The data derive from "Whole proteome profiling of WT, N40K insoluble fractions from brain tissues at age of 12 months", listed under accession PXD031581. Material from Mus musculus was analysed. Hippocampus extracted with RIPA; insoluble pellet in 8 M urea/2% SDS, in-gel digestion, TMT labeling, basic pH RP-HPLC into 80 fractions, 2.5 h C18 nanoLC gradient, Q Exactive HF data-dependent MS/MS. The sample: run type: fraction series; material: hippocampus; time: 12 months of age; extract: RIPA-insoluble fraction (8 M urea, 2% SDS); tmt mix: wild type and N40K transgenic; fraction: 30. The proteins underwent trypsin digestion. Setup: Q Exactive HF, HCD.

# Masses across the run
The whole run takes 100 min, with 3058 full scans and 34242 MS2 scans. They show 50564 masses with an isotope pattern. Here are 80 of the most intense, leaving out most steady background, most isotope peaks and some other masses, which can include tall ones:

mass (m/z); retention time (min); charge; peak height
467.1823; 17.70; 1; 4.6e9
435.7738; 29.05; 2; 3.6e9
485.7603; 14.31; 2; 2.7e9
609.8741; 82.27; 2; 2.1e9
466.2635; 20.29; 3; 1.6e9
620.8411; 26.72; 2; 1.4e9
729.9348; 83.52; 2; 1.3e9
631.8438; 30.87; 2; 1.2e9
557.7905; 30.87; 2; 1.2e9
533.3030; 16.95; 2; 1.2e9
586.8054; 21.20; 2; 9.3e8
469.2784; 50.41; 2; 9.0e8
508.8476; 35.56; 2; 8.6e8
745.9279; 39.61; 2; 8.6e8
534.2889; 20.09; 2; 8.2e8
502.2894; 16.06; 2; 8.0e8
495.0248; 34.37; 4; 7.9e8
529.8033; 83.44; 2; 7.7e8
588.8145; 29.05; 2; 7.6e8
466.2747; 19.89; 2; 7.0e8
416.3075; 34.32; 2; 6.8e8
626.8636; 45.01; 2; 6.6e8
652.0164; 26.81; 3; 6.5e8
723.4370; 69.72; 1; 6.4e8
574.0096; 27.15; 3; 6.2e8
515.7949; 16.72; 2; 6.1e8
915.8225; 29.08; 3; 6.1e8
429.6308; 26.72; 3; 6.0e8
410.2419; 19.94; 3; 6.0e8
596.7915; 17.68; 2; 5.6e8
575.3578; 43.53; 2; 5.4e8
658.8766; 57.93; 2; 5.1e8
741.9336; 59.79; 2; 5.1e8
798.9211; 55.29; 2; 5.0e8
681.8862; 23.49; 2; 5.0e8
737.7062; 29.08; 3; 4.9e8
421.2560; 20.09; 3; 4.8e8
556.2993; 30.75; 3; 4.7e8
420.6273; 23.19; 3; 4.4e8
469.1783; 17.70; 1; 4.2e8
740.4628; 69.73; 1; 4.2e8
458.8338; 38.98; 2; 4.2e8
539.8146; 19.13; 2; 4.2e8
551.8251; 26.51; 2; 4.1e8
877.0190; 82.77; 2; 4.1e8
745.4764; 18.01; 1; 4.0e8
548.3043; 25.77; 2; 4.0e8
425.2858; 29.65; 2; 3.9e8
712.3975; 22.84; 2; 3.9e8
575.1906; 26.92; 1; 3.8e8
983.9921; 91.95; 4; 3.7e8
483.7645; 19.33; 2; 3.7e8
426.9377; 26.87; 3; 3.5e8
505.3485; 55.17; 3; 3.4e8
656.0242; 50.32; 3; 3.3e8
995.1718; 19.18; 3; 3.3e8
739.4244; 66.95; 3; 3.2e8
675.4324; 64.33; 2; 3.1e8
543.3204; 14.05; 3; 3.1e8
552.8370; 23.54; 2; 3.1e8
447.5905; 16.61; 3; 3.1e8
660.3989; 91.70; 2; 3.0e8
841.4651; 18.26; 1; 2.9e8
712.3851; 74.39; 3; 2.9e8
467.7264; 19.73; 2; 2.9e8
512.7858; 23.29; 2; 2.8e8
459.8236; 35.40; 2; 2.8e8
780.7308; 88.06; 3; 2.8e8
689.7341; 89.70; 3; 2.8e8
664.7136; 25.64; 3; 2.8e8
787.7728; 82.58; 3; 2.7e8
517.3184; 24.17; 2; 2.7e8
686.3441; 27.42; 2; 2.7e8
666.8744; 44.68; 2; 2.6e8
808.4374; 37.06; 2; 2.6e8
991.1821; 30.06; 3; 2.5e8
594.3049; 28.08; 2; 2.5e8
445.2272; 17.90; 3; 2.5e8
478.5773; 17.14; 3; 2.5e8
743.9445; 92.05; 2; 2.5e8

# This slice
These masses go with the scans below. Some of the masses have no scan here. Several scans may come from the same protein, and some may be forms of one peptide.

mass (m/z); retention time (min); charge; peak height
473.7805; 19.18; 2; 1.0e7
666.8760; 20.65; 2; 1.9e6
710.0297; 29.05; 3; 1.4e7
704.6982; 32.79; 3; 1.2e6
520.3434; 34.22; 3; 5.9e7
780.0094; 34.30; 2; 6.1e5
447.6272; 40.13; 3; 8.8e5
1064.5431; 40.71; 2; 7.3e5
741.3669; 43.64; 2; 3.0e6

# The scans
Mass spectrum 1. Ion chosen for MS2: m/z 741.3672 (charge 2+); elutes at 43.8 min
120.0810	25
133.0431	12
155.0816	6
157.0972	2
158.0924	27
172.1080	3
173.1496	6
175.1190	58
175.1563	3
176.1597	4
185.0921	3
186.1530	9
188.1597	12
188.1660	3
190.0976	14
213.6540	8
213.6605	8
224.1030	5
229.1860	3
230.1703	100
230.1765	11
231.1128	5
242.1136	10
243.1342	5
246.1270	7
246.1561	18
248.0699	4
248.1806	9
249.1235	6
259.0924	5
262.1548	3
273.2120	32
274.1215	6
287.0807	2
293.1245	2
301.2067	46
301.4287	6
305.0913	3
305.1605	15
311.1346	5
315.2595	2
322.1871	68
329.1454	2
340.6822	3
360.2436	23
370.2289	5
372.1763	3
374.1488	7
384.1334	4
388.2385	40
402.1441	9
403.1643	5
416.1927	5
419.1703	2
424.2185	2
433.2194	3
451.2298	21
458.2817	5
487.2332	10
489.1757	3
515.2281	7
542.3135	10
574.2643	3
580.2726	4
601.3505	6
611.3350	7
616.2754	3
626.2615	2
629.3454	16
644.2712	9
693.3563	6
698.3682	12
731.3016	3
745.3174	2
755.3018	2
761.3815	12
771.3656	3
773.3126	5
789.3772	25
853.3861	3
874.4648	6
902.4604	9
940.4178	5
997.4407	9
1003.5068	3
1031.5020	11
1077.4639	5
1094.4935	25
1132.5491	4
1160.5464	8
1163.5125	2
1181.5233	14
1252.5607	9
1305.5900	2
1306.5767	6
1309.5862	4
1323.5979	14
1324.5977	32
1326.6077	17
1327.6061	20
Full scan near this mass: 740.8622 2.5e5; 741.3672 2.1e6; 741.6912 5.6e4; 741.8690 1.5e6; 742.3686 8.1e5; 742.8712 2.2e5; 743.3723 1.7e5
Fragment ions: y1 +R 175.1190, y2 +F 322.1871, y3 +E 451.2298, y4 +E 580.2726, y5 +L 693.3563, y6 +C[+57.0215] 853.3861, y7 +S 940.4178, y8 +G 997.4407, y9 +P 1094.4935, y10 +S 1181.5233, b1 +[+229.1629]-A 301.2067, b2 +S 388.2385, b4 +PG 542.3135, b5 +S 629.3454, b6 +C[+57.0215] 789.3772, b7 +L 902.4604, b8 +E 1031.5020, b9 +E 1160.5464, y1-NH3 158.0924, y2-NH3 305.1605, y3-H2O 433.2194, y9-NH3 1077.4639, y10-H2O 1163.5125, b2-H2O 370.2289, b5-H2O 611.3350, b6-H2O 771.3656, a1 273.2120, a2 360.2436, a5 601.3505, a6 761.3815, a7 874.4648, a8 1003.5068, a9 1132.5491, int(PG) 155.0816, int(SP-CO) 157.0972, int(SP) 185.0921, int(SPG-H2O) 224.1030, int(SPG) 242.1136, int(LE) 243.1342, int(C[+57.0215]L-CO) 246.1270, int(SC[+57.0215]) 248.0699, int(EE) 259.0924, int(C[+57.0215]L) 274.1215, int(GSC[+57.0215]-H2O) 287.0807, int(GSC[+57.0215]) 305.0913, int(SPGS) 329.1454, int(LEE) 372.1763, int(PGSC[+57.0215]) 402.1441, int(C[+57.0215]LE) 403.1643, int(PGSC[+57.0215]L) 515.2281, int(PGSC[+57.0215]LE) 644.2712, imm. F 120.0810, imm. C(cam) 133.0431, intact tag 230.1703
Match: [+229.1629]-ASPGSC[+57.0215]LEEFR, 99%

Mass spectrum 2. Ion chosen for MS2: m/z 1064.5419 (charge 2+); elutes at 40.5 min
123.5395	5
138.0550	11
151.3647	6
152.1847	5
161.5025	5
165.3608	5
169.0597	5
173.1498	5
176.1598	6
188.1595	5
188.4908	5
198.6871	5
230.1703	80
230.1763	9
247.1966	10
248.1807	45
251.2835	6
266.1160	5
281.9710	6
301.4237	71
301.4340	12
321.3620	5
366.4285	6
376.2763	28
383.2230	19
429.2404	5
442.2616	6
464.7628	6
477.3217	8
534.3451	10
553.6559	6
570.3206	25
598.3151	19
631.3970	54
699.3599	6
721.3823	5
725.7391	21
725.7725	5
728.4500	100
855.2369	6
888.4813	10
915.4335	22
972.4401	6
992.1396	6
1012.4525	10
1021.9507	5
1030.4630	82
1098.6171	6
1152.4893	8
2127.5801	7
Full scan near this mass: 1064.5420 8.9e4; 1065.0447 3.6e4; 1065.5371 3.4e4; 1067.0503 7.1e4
Fragment ions: y1 +K[+229.1629] 376.2763, y2 +T 477.3217, y3 +G 534.3451, y4 +P 631.3970, y5 +P 728.4500, y6 +C[+57.0215] 888.4813, y8 +PL 1098.6171, b1 +[+229.1629]-H[+15.9949] 383.2230, b3 +SQ 598.3151, b4 +T 699.3599, b6 +TD 915.4335, b7 +D 1030.4630, b7-H2O 1012.4525, a2 442.2616, a3 570.3206, intact tag 230.1703
Match: [+229.1629]-H[+15.9949]SQTTDDPLC[+57.0215]PPGTK[+229.1629], 90%

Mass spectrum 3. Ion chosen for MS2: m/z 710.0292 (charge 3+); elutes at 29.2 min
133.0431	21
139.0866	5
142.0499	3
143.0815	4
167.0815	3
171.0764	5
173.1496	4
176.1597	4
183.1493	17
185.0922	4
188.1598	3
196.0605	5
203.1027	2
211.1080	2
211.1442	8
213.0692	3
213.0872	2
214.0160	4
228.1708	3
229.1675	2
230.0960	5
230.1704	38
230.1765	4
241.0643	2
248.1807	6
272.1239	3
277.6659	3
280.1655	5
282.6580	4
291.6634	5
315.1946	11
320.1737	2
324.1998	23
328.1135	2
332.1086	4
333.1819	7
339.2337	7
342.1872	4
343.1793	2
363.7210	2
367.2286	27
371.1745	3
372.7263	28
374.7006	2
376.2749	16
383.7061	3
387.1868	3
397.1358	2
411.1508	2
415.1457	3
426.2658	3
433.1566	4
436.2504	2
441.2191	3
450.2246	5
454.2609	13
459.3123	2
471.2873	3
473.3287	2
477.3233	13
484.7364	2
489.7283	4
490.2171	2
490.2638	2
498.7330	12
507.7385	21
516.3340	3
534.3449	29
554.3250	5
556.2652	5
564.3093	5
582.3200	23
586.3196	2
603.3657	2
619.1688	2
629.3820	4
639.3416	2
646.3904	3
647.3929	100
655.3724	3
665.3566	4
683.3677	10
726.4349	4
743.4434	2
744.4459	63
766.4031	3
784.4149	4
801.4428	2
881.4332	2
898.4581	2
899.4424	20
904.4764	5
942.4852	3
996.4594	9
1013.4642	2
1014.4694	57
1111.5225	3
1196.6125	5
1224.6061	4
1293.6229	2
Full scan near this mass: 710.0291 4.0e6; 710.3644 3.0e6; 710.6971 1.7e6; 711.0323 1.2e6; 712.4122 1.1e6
Same neutral mass as scan 2, at another charge, but 11 min earlier. A modification may sit on another residue here, which would move the fragments between the two sites. Recurring here: scan 2's y1, y2 and y3.
Fragment ions: y1 +K[+229.1629] 376.2749, y2 +T 477.3233, y3 +G 534.3449, y4 +P[+15.9949] 647.3929, y4 2+ 324.1998, y5 +P 744.4459, y5 2+ 372.7263, y6 +C[+57.0215] 904.4764, y14 2+ 881.4332, b1 +[+229.1629]-H 367.2286, b2 +S 454.2609, b3 +Q 582.3200, b3 2+ 291.6634, b4 +T 683.3677, b4 2+ 342.1872, b5 +T 784.4149, b6 +D 899.4424, b6 2+ 450.2246, b7 +D 1014.4694, b7 2+ 507.7385, b8 +P 1111.5225, b8 2+ 556.2652, b9 +L 1224.6061, y2-H2O 459.3123, y3-H2O 516.3340, y4-H2O 629.3820, y4-H2O 2+ 315.1946, y5-H2O 726.4349, y5-H2O 2+ 363.7210, b2-H2O 436.2504, b3-H2O 564.3093, b3-H2O 2+ 282.6580, b4-H2O 665.3566, b4-H2O 2+ 333.1819, b5-H2O 766.4031, b5-H2O 2+ 383.7061, b6-H2O 2+ 441.2191, b7-H2O 996.4594, b7-H2O 2+ 498.7330, a1 339.2337, a2 426.2658, a3 554.3250, a4 655.3724, a9 1196.6125, int(P[+15.9949]G-CO) 143.0815, int(P[+15.9949]G) 171.0764, int(PL-CO) 183.1493, int(DP-CO) 185.0922, int(TT) 203.1027, int(PP[+15.9949]) 211.1080, int(PL) 211.1442, int(DP) 213.0872, int(P[+15.9949]GT) 272.1239, int(DDP) 328.1135, int(TDD) 332.1086, int(PLC[+57.0215]) 371.1745, int(TTDD) 433.1566, imm. C(cam) 133.0431, intact tag 230.1704
Match: [+229.1629]-HSQTTDDPLC[+57.0215]PP[+15.9949]GTK[+229.1629], 90%

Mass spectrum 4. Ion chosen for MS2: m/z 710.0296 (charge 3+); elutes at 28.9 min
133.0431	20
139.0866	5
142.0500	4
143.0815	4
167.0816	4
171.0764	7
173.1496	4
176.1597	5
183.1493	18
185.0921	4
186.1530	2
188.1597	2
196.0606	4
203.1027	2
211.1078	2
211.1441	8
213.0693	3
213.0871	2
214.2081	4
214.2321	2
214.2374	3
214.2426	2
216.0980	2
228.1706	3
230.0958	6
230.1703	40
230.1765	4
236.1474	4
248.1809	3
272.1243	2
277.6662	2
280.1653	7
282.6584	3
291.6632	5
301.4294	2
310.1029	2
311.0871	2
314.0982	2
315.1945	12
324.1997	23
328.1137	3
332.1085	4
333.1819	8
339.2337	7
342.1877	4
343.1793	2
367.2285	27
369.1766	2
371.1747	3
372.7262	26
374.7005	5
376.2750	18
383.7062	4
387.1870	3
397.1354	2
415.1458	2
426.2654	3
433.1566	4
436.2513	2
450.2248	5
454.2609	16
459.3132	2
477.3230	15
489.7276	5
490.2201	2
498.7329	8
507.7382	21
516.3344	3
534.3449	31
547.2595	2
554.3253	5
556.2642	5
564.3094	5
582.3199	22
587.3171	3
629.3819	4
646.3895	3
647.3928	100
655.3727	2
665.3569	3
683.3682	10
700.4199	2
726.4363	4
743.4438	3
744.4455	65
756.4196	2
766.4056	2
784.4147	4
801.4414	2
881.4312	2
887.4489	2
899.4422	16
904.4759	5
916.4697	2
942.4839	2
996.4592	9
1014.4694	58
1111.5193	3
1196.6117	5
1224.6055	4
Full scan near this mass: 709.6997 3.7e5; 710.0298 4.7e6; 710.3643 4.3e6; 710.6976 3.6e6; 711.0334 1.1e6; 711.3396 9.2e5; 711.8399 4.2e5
Same precursor as scan 3 and at about the same time. The peaks in common include scan 3's y2, y3, y4, y4 2+, y5, y5 2+, y6 and y14 2+.
Fragment ions: y1 +K[+229.1629] 376.2750, y2 +T 477.3230, y3 +G 534.3449, y4 +P[+15.9949] 647.3928, y4 2+ 324.1997, y5 +P 744.4455, y5 2+ 372.7262, y6 +C[+57.0215] 904.4759, y14 2+ 881.4312, b1 +[+229.1629]-H 367.2285, b2 +S 454.2609, b3 +Q 582.3199, b3 2+ 291.6632, b4 +T 683.3682, b4 2+ 342.1877, b5 +T 784.4147, b6 +D 899.4422, b6 2+ 450.2248, b7 +D 1014.4694, b7 2+ 507.7382, b8 +P 1111.5193, b8 2+ 556.2642, b9 +L 1224.6055, y2-H2O 459.3132, y3-H2O 516.3344, y4-H2O 629.3819, y4-H2O 2+ 315.1945, y5-H2O 726.4363, y6-NH3 887.4489, b2-H2O 436.2513, b3-H2O 564.3094, b3-H2O 2+ 282.6584, b4-H2O 665.3569, b4-H2O 2+ 333.1819, b5-H2O 766.4056, b5-H2O 2+ 383.7062, b7-H2O 996.4592, b7-H2O 2+ 498.7329, b8-H2O 2+ 547.2595, a1 339.2337, a2 426.2654, a3 554.3253, a4 655.3727, a5 756.4196, a9 1196.6117, int(P[+15.9949]G-CO) 143.0815, int(P[+15.9949]G) 171.0764, int(PL-CO) 183.1493, int(DP-CO) 185.0921, int(TT) 203.1027, int(PP[+15.9949]) 211.1078, int(PL) 211.1441, int(DP) 213.0871, int(SQ) 216.0980, int(P[+15.9949]GT) 272.1243, int(TDD-H2O) 314.0982, int(DDP) 328.1137, int(TDD) 332.1085, int(PP[+15.9949]GT) 369.1766, int(PLC[+57.0215]) 371.1747, int(TTDD) 433.1566, imm. C(cam) 133.0431, intact tag 230.1703
Match: [+229.1629]-HSQTTDDPLC[+57.0215]PP[+15.9949]GTK[+229.1629], 90%

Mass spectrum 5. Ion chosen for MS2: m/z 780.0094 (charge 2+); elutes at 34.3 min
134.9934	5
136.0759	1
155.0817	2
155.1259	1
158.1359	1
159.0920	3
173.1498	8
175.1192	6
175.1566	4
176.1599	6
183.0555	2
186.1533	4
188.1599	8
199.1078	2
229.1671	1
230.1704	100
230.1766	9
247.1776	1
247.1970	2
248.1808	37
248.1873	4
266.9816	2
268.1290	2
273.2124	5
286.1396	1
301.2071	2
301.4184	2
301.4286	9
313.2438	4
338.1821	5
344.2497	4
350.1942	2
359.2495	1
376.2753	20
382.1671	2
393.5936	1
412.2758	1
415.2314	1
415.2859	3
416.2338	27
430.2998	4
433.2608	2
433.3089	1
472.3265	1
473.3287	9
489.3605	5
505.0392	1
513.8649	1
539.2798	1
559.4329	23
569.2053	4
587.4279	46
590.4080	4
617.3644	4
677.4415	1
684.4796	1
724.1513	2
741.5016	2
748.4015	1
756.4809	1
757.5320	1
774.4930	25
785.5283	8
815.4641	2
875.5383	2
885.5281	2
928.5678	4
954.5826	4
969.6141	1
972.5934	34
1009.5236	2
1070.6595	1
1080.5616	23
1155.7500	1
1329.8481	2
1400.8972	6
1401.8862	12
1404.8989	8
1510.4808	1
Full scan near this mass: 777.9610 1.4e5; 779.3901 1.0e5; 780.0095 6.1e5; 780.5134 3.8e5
Fragment ions: y1 +K[+229.1629] 376.2753, y2 +L 489.3605, y3 +T 590.4080, y4 +S 677.4415, y5 +P 774.4930, y6 +T 875.5383, y7 +P 972.5934, b1 +[+229.1629]-K[+229.1629] 587.4279, b2 +P 684.4796, b3 +T 785.5283, b5 +PS 969.6141, b6 +T 1070.6595, y1-NH3 359.2495, y5-H2O 756.4809, y7-H2O 954.5826, a1 559.4329, a3 757.5320, int(TPS-H2O) 268.1290, int(TPS) 286.1396, intact tag 230.1704
Match: [+229.1629]-K[+229.1629]PTPSTLK[+229.1629], 99%

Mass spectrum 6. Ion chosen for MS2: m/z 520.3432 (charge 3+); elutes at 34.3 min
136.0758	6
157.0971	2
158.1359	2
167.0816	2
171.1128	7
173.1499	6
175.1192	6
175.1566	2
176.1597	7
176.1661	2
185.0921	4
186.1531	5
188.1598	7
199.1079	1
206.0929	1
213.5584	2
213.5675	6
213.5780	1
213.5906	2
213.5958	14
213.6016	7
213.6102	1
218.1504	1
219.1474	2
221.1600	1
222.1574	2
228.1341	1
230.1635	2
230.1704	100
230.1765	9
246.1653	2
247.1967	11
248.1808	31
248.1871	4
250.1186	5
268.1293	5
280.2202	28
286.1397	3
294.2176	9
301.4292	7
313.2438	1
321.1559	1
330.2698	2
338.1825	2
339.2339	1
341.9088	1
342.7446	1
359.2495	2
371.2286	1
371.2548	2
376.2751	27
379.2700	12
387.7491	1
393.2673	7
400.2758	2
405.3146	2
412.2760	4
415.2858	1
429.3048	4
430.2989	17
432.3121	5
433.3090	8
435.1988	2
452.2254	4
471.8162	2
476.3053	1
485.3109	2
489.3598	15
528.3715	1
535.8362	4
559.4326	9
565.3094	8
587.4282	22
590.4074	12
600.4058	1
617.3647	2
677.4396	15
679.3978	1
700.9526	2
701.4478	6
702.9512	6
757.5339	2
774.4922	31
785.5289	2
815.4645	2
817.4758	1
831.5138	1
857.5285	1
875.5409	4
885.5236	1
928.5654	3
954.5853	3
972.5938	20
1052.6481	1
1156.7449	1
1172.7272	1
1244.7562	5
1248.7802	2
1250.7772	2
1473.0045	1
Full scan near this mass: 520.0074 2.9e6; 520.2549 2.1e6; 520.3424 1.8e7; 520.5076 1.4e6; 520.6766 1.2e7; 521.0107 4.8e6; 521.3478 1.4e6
Same neutral mass as scan 5, at another charge and at about the same time. The peaks in common include scan 5's b3, y1, y2, y3, y4, y5, y6 and y7.
Fragment ions: y1 +K[+229.1629] 376.2751, y2 +L 489.3598, y3 +T 590.4074, y4 +S 677.4396, y5 +P 774.4922, y5 2+ 387.7491, y6 +T 875.5409, y7 +P 972.5938, b1 +[+229.1629]-K[+229.1629] 587.4282, b1 2+ 294.2176, b2 2+ +P 342.7446, b3 +T 785.5289, b3 2+ 393.2673, b5 2+ +PS 485.3109, b6 2+ +T 535.8362, y1-NH3 359.2495, y6-H2O 857.5285, y7-H2O 954.5853, b5-H2O 2+ 476.3053, b6-H2O 1052.6481, a1 559.4326, a3 757.5339, int(TPS-H2O) 268.1293, int(TPS) 286.1397, intact tag 230.1704
Match: [+229.1629]-K[+229.1629]PTPSTLK[+229.1629], 99%

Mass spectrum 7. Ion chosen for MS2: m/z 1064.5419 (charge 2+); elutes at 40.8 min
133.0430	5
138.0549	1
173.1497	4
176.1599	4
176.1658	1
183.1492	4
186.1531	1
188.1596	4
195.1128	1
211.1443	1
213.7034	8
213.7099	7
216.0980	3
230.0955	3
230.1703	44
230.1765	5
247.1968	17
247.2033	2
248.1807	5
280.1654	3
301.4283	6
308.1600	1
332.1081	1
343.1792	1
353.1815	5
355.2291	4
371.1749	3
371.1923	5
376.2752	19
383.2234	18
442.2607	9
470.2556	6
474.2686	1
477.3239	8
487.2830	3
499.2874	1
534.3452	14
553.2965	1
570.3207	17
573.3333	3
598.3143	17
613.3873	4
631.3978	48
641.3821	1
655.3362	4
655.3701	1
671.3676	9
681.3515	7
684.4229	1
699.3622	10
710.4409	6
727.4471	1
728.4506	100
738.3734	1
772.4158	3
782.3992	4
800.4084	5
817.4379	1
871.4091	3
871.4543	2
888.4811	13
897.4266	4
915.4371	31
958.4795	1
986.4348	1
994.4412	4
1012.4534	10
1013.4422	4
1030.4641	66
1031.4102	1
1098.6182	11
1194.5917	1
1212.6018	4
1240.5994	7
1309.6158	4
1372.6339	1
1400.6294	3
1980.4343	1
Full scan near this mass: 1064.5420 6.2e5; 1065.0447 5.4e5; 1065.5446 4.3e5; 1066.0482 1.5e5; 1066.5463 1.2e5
The same precursor as scan 2 and at about the same time. The peaks in common include that scan's b7, y1, y2, y3, y4, y5, y6 and y8.
Fragment ions: y1 +K[+229.1629] 376.2752, y2 +T 477.3239, y3 +G 534.3452, y4 +P 631.3978, y5 +P 728.4506, y6 +C[+57.0215] 888.4811, y8 +PL 1098.6182, b1 +[+229.1629]-H[+15.9949] 383.2234, b2 +S 470.2556, b3 +Q 598.3143, b4 +T 699.3622, b5 +T 800.4084, b6 +D 915.4371, b7 +D 1030.4641, b9 +PL 1240.5994, b10 +C[+57.0215] 1400.6294, y4-H2O 613.3873, y5-H2O 710.4409, y6-NH3 871.4543, b4-H2O 681.3515, b5-H2O 782.3992, b6-H2O 897.4266, b7-H2O 1012.4534, b7-NH3 1013.4422, a1 355.2291, a2 442.2607, a3 570.3207, a4 671.3676, a5 772.4158, a9 1212.6018, a10 1372.6339, int(PL-CO) 183.1492, int(PP) 195.1128, int(PL) 211.1443, int(SQ) 216.0980, int(TDD) 332.1081, int(PPGT) 353.1815, int(PLC[+57.0215]) 371.1749, imm. C(cam) 133.0430, intact tag 230.1703
Match: [+229.1629]-H[+15.9949]SQTTDDPLC[+57.0215]PPGTK[+229.1629], 90%

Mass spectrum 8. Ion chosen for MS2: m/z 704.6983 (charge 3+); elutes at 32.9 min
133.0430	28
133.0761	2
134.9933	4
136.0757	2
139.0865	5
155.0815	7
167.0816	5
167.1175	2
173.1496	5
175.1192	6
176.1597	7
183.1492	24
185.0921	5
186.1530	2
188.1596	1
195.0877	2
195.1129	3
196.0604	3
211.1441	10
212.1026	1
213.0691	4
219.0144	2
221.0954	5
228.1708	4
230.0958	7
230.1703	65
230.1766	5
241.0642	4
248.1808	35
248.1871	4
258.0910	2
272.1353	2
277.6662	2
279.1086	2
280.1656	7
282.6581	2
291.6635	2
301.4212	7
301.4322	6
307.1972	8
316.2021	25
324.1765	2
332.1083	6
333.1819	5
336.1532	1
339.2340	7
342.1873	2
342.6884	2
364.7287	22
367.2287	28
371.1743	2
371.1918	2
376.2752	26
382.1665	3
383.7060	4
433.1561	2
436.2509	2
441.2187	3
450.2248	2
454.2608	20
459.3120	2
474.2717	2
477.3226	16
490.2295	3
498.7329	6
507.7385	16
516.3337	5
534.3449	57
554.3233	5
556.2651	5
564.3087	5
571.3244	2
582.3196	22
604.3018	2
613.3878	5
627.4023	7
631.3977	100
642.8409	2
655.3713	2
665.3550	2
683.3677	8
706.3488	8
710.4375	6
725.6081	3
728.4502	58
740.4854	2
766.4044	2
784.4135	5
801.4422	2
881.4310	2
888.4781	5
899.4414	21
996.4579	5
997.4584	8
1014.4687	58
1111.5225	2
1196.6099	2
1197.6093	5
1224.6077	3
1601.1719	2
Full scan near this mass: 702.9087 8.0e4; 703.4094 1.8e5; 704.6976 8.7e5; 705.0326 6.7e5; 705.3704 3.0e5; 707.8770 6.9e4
Against scan 3, the neutral mass is about 15.99 Da lighter. Shared peaks include scan 3's b7, b7 2+, b8, b8 2+, b9, y1, y2 and y3. Moved by the same mass, divided by the ion's charge: scan 3's y4 to 631.3977, y4 2+ to 316.2021, y5 to 728.4502, y5 2+ to 364.7287, y6 to 888.4781.
Fragment ions: y1 +K[+229.1629] 376.2752, y2 +T 477.3226, y3 +G 534.3449, y4 +P 631.3977, y4 2+ 316.2021, y5 +P 728.4502, y5 2+ 364.7287, y6 +C[+57.0215] 888.4781, b1 +[+229.1629]-H 367.2287, b2 +S 454.2608, b3 +Q 582.3196, b3 2+ 291.6635, b4 +T 683.3677, b4 2+ 342.1873, b5 +T 784.4135, b6 +D 899.4414, b6 2+ 450.2248, b7 +D 1014.4687, b7 2+ 507.7385, b8 +P 1111.5225, b8 2+ 556.2651, b9 +L 1224.6077, y2-H2O 459.3120, y3-H2O 516.3337, y4-H2O 613.3878, y4-H2O 2+ 307.1972, y5-H2O 710.4375, y9-NH3 1196.6099, b2-H2O 436.2509, b3-H2O 564.3087, b3-H2O 2+ 282.6581, b4-H2O 665.3550, b4-H2O 2+ 333.1819, b5-H2O 766.4044, b5-H2O 2+ 383.7060, b6-H2O 881.4310, b6-H2O 2+ 441.2187, b7-H2O 996.4579, b7-H2O 2+ 498.7329, a1 339.2340, a3 554.3233, a4 655.3713, int(PG) 155.0815, int(PP-CO) 167.1175, int(PL-CO) 183.1492, int(PP) 195.1129, int(PL) 211.1441, int(C[+57.0215]P-CO) 230.0958, int(C[+57.0215]P) 258.0910, int(TDD) 332.1083, int(PLC[+57.0215]) 371.1743, int(TTDD) 433.1561, imm. C(cam) 133.0430, intact tag 230.1703
Match: [+229.1629]-HSQTTDDPLC[+57.0215]PPGTK[+229.1629], 99%

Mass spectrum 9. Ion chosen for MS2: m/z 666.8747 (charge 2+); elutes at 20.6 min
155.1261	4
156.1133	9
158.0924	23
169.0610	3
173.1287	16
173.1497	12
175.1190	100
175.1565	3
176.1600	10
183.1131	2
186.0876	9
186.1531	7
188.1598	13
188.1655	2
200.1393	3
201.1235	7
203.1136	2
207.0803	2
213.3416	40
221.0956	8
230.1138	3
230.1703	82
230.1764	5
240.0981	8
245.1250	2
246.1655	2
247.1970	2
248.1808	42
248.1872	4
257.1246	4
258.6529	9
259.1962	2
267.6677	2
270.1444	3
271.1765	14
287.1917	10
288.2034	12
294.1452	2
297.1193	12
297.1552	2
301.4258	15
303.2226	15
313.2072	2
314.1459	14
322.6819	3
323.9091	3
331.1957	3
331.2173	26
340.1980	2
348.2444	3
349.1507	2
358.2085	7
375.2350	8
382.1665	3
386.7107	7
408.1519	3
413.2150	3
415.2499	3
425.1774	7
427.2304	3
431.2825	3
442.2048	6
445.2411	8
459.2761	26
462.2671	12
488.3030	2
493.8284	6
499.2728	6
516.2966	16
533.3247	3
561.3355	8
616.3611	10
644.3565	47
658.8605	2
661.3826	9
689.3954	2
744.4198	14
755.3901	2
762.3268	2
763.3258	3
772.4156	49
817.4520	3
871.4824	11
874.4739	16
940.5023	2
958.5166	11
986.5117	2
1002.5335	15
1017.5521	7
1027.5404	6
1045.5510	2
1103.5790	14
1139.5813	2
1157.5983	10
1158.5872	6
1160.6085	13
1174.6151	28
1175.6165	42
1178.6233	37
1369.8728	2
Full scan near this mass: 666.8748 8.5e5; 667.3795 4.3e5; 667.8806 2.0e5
Fragment ions: y1 +R 175.1190, y2 +L 288.2034, y3 +S 375.2350, y4 +S 462.2671, y5 +V 561.3355, y6 +Q 689.3954, y7 +Q 817.4520, y8 +G 874.4739, y9 +Q 1002.5335, b1 +[+229.1629]-T 331.2173, b2 +Q 459.2761, b3 +G 516.2966, b4 +Q 644.3565, b5 +Q 772.4156, b6 +V 871.4824, b7 +S 958.5166, b8 +S 1045.5510, y1-NH3 158.0924, y2-NH3 271.1765, y3-NH3 358.2085, y4-NH3 445.2411, b3-NH3 499.2728, b5-NH3 755.3901, b7-H2O 940.5023, b8-H2O 1027.5404, a1 303.2226, a2 431.2825, a3 488.3030, a4 616.3611, a5 744.4198, a8 1017.5521, int(SL-CO) 173.1287, int(SL-H2O) 183.1131, int(QG) 186.0876, int(SL) 201.1235, int(QQ) 257.1246, int(QGQ) 314.1459, int(GQQV) 413.2150, int(QGQQ) 442.2048, intact tag 230.1703
Match: [+229.1629]-TQGQQVSSLR, 99%

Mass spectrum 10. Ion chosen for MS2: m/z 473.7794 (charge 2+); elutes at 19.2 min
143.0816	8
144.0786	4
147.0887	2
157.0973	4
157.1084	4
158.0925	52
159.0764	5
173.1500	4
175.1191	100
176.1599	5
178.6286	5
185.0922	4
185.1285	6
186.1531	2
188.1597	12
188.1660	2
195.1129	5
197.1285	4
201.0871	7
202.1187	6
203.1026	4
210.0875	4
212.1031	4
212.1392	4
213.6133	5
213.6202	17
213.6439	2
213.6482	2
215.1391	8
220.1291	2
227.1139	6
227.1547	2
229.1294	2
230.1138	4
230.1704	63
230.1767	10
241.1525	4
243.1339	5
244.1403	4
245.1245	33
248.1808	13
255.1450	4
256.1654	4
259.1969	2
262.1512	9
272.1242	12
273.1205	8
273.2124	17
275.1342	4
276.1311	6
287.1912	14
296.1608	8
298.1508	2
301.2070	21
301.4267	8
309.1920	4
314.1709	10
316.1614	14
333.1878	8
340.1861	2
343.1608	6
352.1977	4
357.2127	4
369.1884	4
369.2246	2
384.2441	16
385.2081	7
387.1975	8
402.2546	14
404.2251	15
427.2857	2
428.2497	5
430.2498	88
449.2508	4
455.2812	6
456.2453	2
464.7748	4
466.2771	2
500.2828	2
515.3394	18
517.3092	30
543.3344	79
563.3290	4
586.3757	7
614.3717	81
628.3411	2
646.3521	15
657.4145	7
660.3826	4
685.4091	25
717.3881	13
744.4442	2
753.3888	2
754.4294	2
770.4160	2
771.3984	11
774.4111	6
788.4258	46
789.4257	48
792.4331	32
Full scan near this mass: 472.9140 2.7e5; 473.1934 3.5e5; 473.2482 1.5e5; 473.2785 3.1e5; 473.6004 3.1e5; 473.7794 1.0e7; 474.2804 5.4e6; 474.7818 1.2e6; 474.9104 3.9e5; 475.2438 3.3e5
Fragment ions: y1 +R 175.1191, y2 +S 262.1512, y3 +A 333.1878, y4 +A 404.2251, y5 +I 517.3092, y6 +E 646.3521, b1 +[+229.1629]-A 301.2070, b2 +E 430.2498, b3 +I 543.3344, b4 +A 614.3717, b5 +A 685.4091, y1-H2O 157.1084, y1-NH3 158.0925, y2-H2O 244.1403, y2-NH3 245.1245, y3-NH3 316.1614, y4-NH3 387.1975, y5-NH3 500.2828, y6-H2O 628.3411, b6-H2O 754.4294, a1 273.2124, a2 402.2546, a3 515.3394, a4 586.3757, a5 657.4145, prec-H2O 2+ 464.7748, int(AA) 143.0816, int(AS) 159.0764, int(IA) 185.1285, int(AAS-H2O) 212.1031, int(EI-CO) 215.1391, int(AAS) 230.1138, int(EI) 243.1339, int(IAA) 256.1654, int(EIA-H2O) 296.1608, int(EIA) 314.1709, int(EIAA) 385.2081, intact tag 230.1704
Match: [+229.1629]-AEIAASR, 80%; else [+229.1629]-AELAASR, 20%
Leucine and isoleucine cannot be told apart here.
Likely also present: [+229.1629]-GPPPPPR [z=2] - y3 369.2246, b2 384.2441, y4 466.2771, y5 563.3290, y6 660.3826

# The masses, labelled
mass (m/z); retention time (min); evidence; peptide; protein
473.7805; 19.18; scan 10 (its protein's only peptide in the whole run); [+229.1629]-AEIAASR (I or L uncertain); Jph2 (or a close relative) (rests on one peptide)
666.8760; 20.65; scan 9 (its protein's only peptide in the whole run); [+229.1629]-TQGQQVSSLR; Edc3 (rests on one peptide)
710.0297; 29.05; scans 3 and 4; [+229.1629]-HSQTTDDPLC[+57.0215]PP[+15.9949]GTK[+229.1629]; Col4a1
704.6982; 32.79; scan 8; [+229.1629]-HSQTTDDPLC[+57.0215]PPGTK[+229.1629]; Col4a1
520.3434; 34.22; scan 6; [+229.1629]-K[+229.1629]PTPSTLK[+229.1629]; Col4a1
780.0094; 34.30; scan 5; [+229.1629]-K[+229.1629]PTPSTLK[+229.1629]; Col4a1
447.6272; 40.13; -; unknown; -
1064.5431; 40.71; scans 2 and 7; [+229.1629]-H[+15.9949]SQTTDDPLC[+57.0215]PPGTK[+229.1629]; Col4a1
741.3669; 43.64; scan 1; [+229.1629]-ASPGSC[+57.0215]LEEFR; Col4a1 (or a close relative)

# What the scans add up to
- Scans 1, 2, 3, 4, 5, 6, 7 and 8: 3 peptides of Collagen alpha-1(IV) chain (Col4a1, P02463). These scans cover residues 1451-1465, 1599-1609 and 1644-1651 of its 1669 residues. 1 of the peptides could also come from a close relative.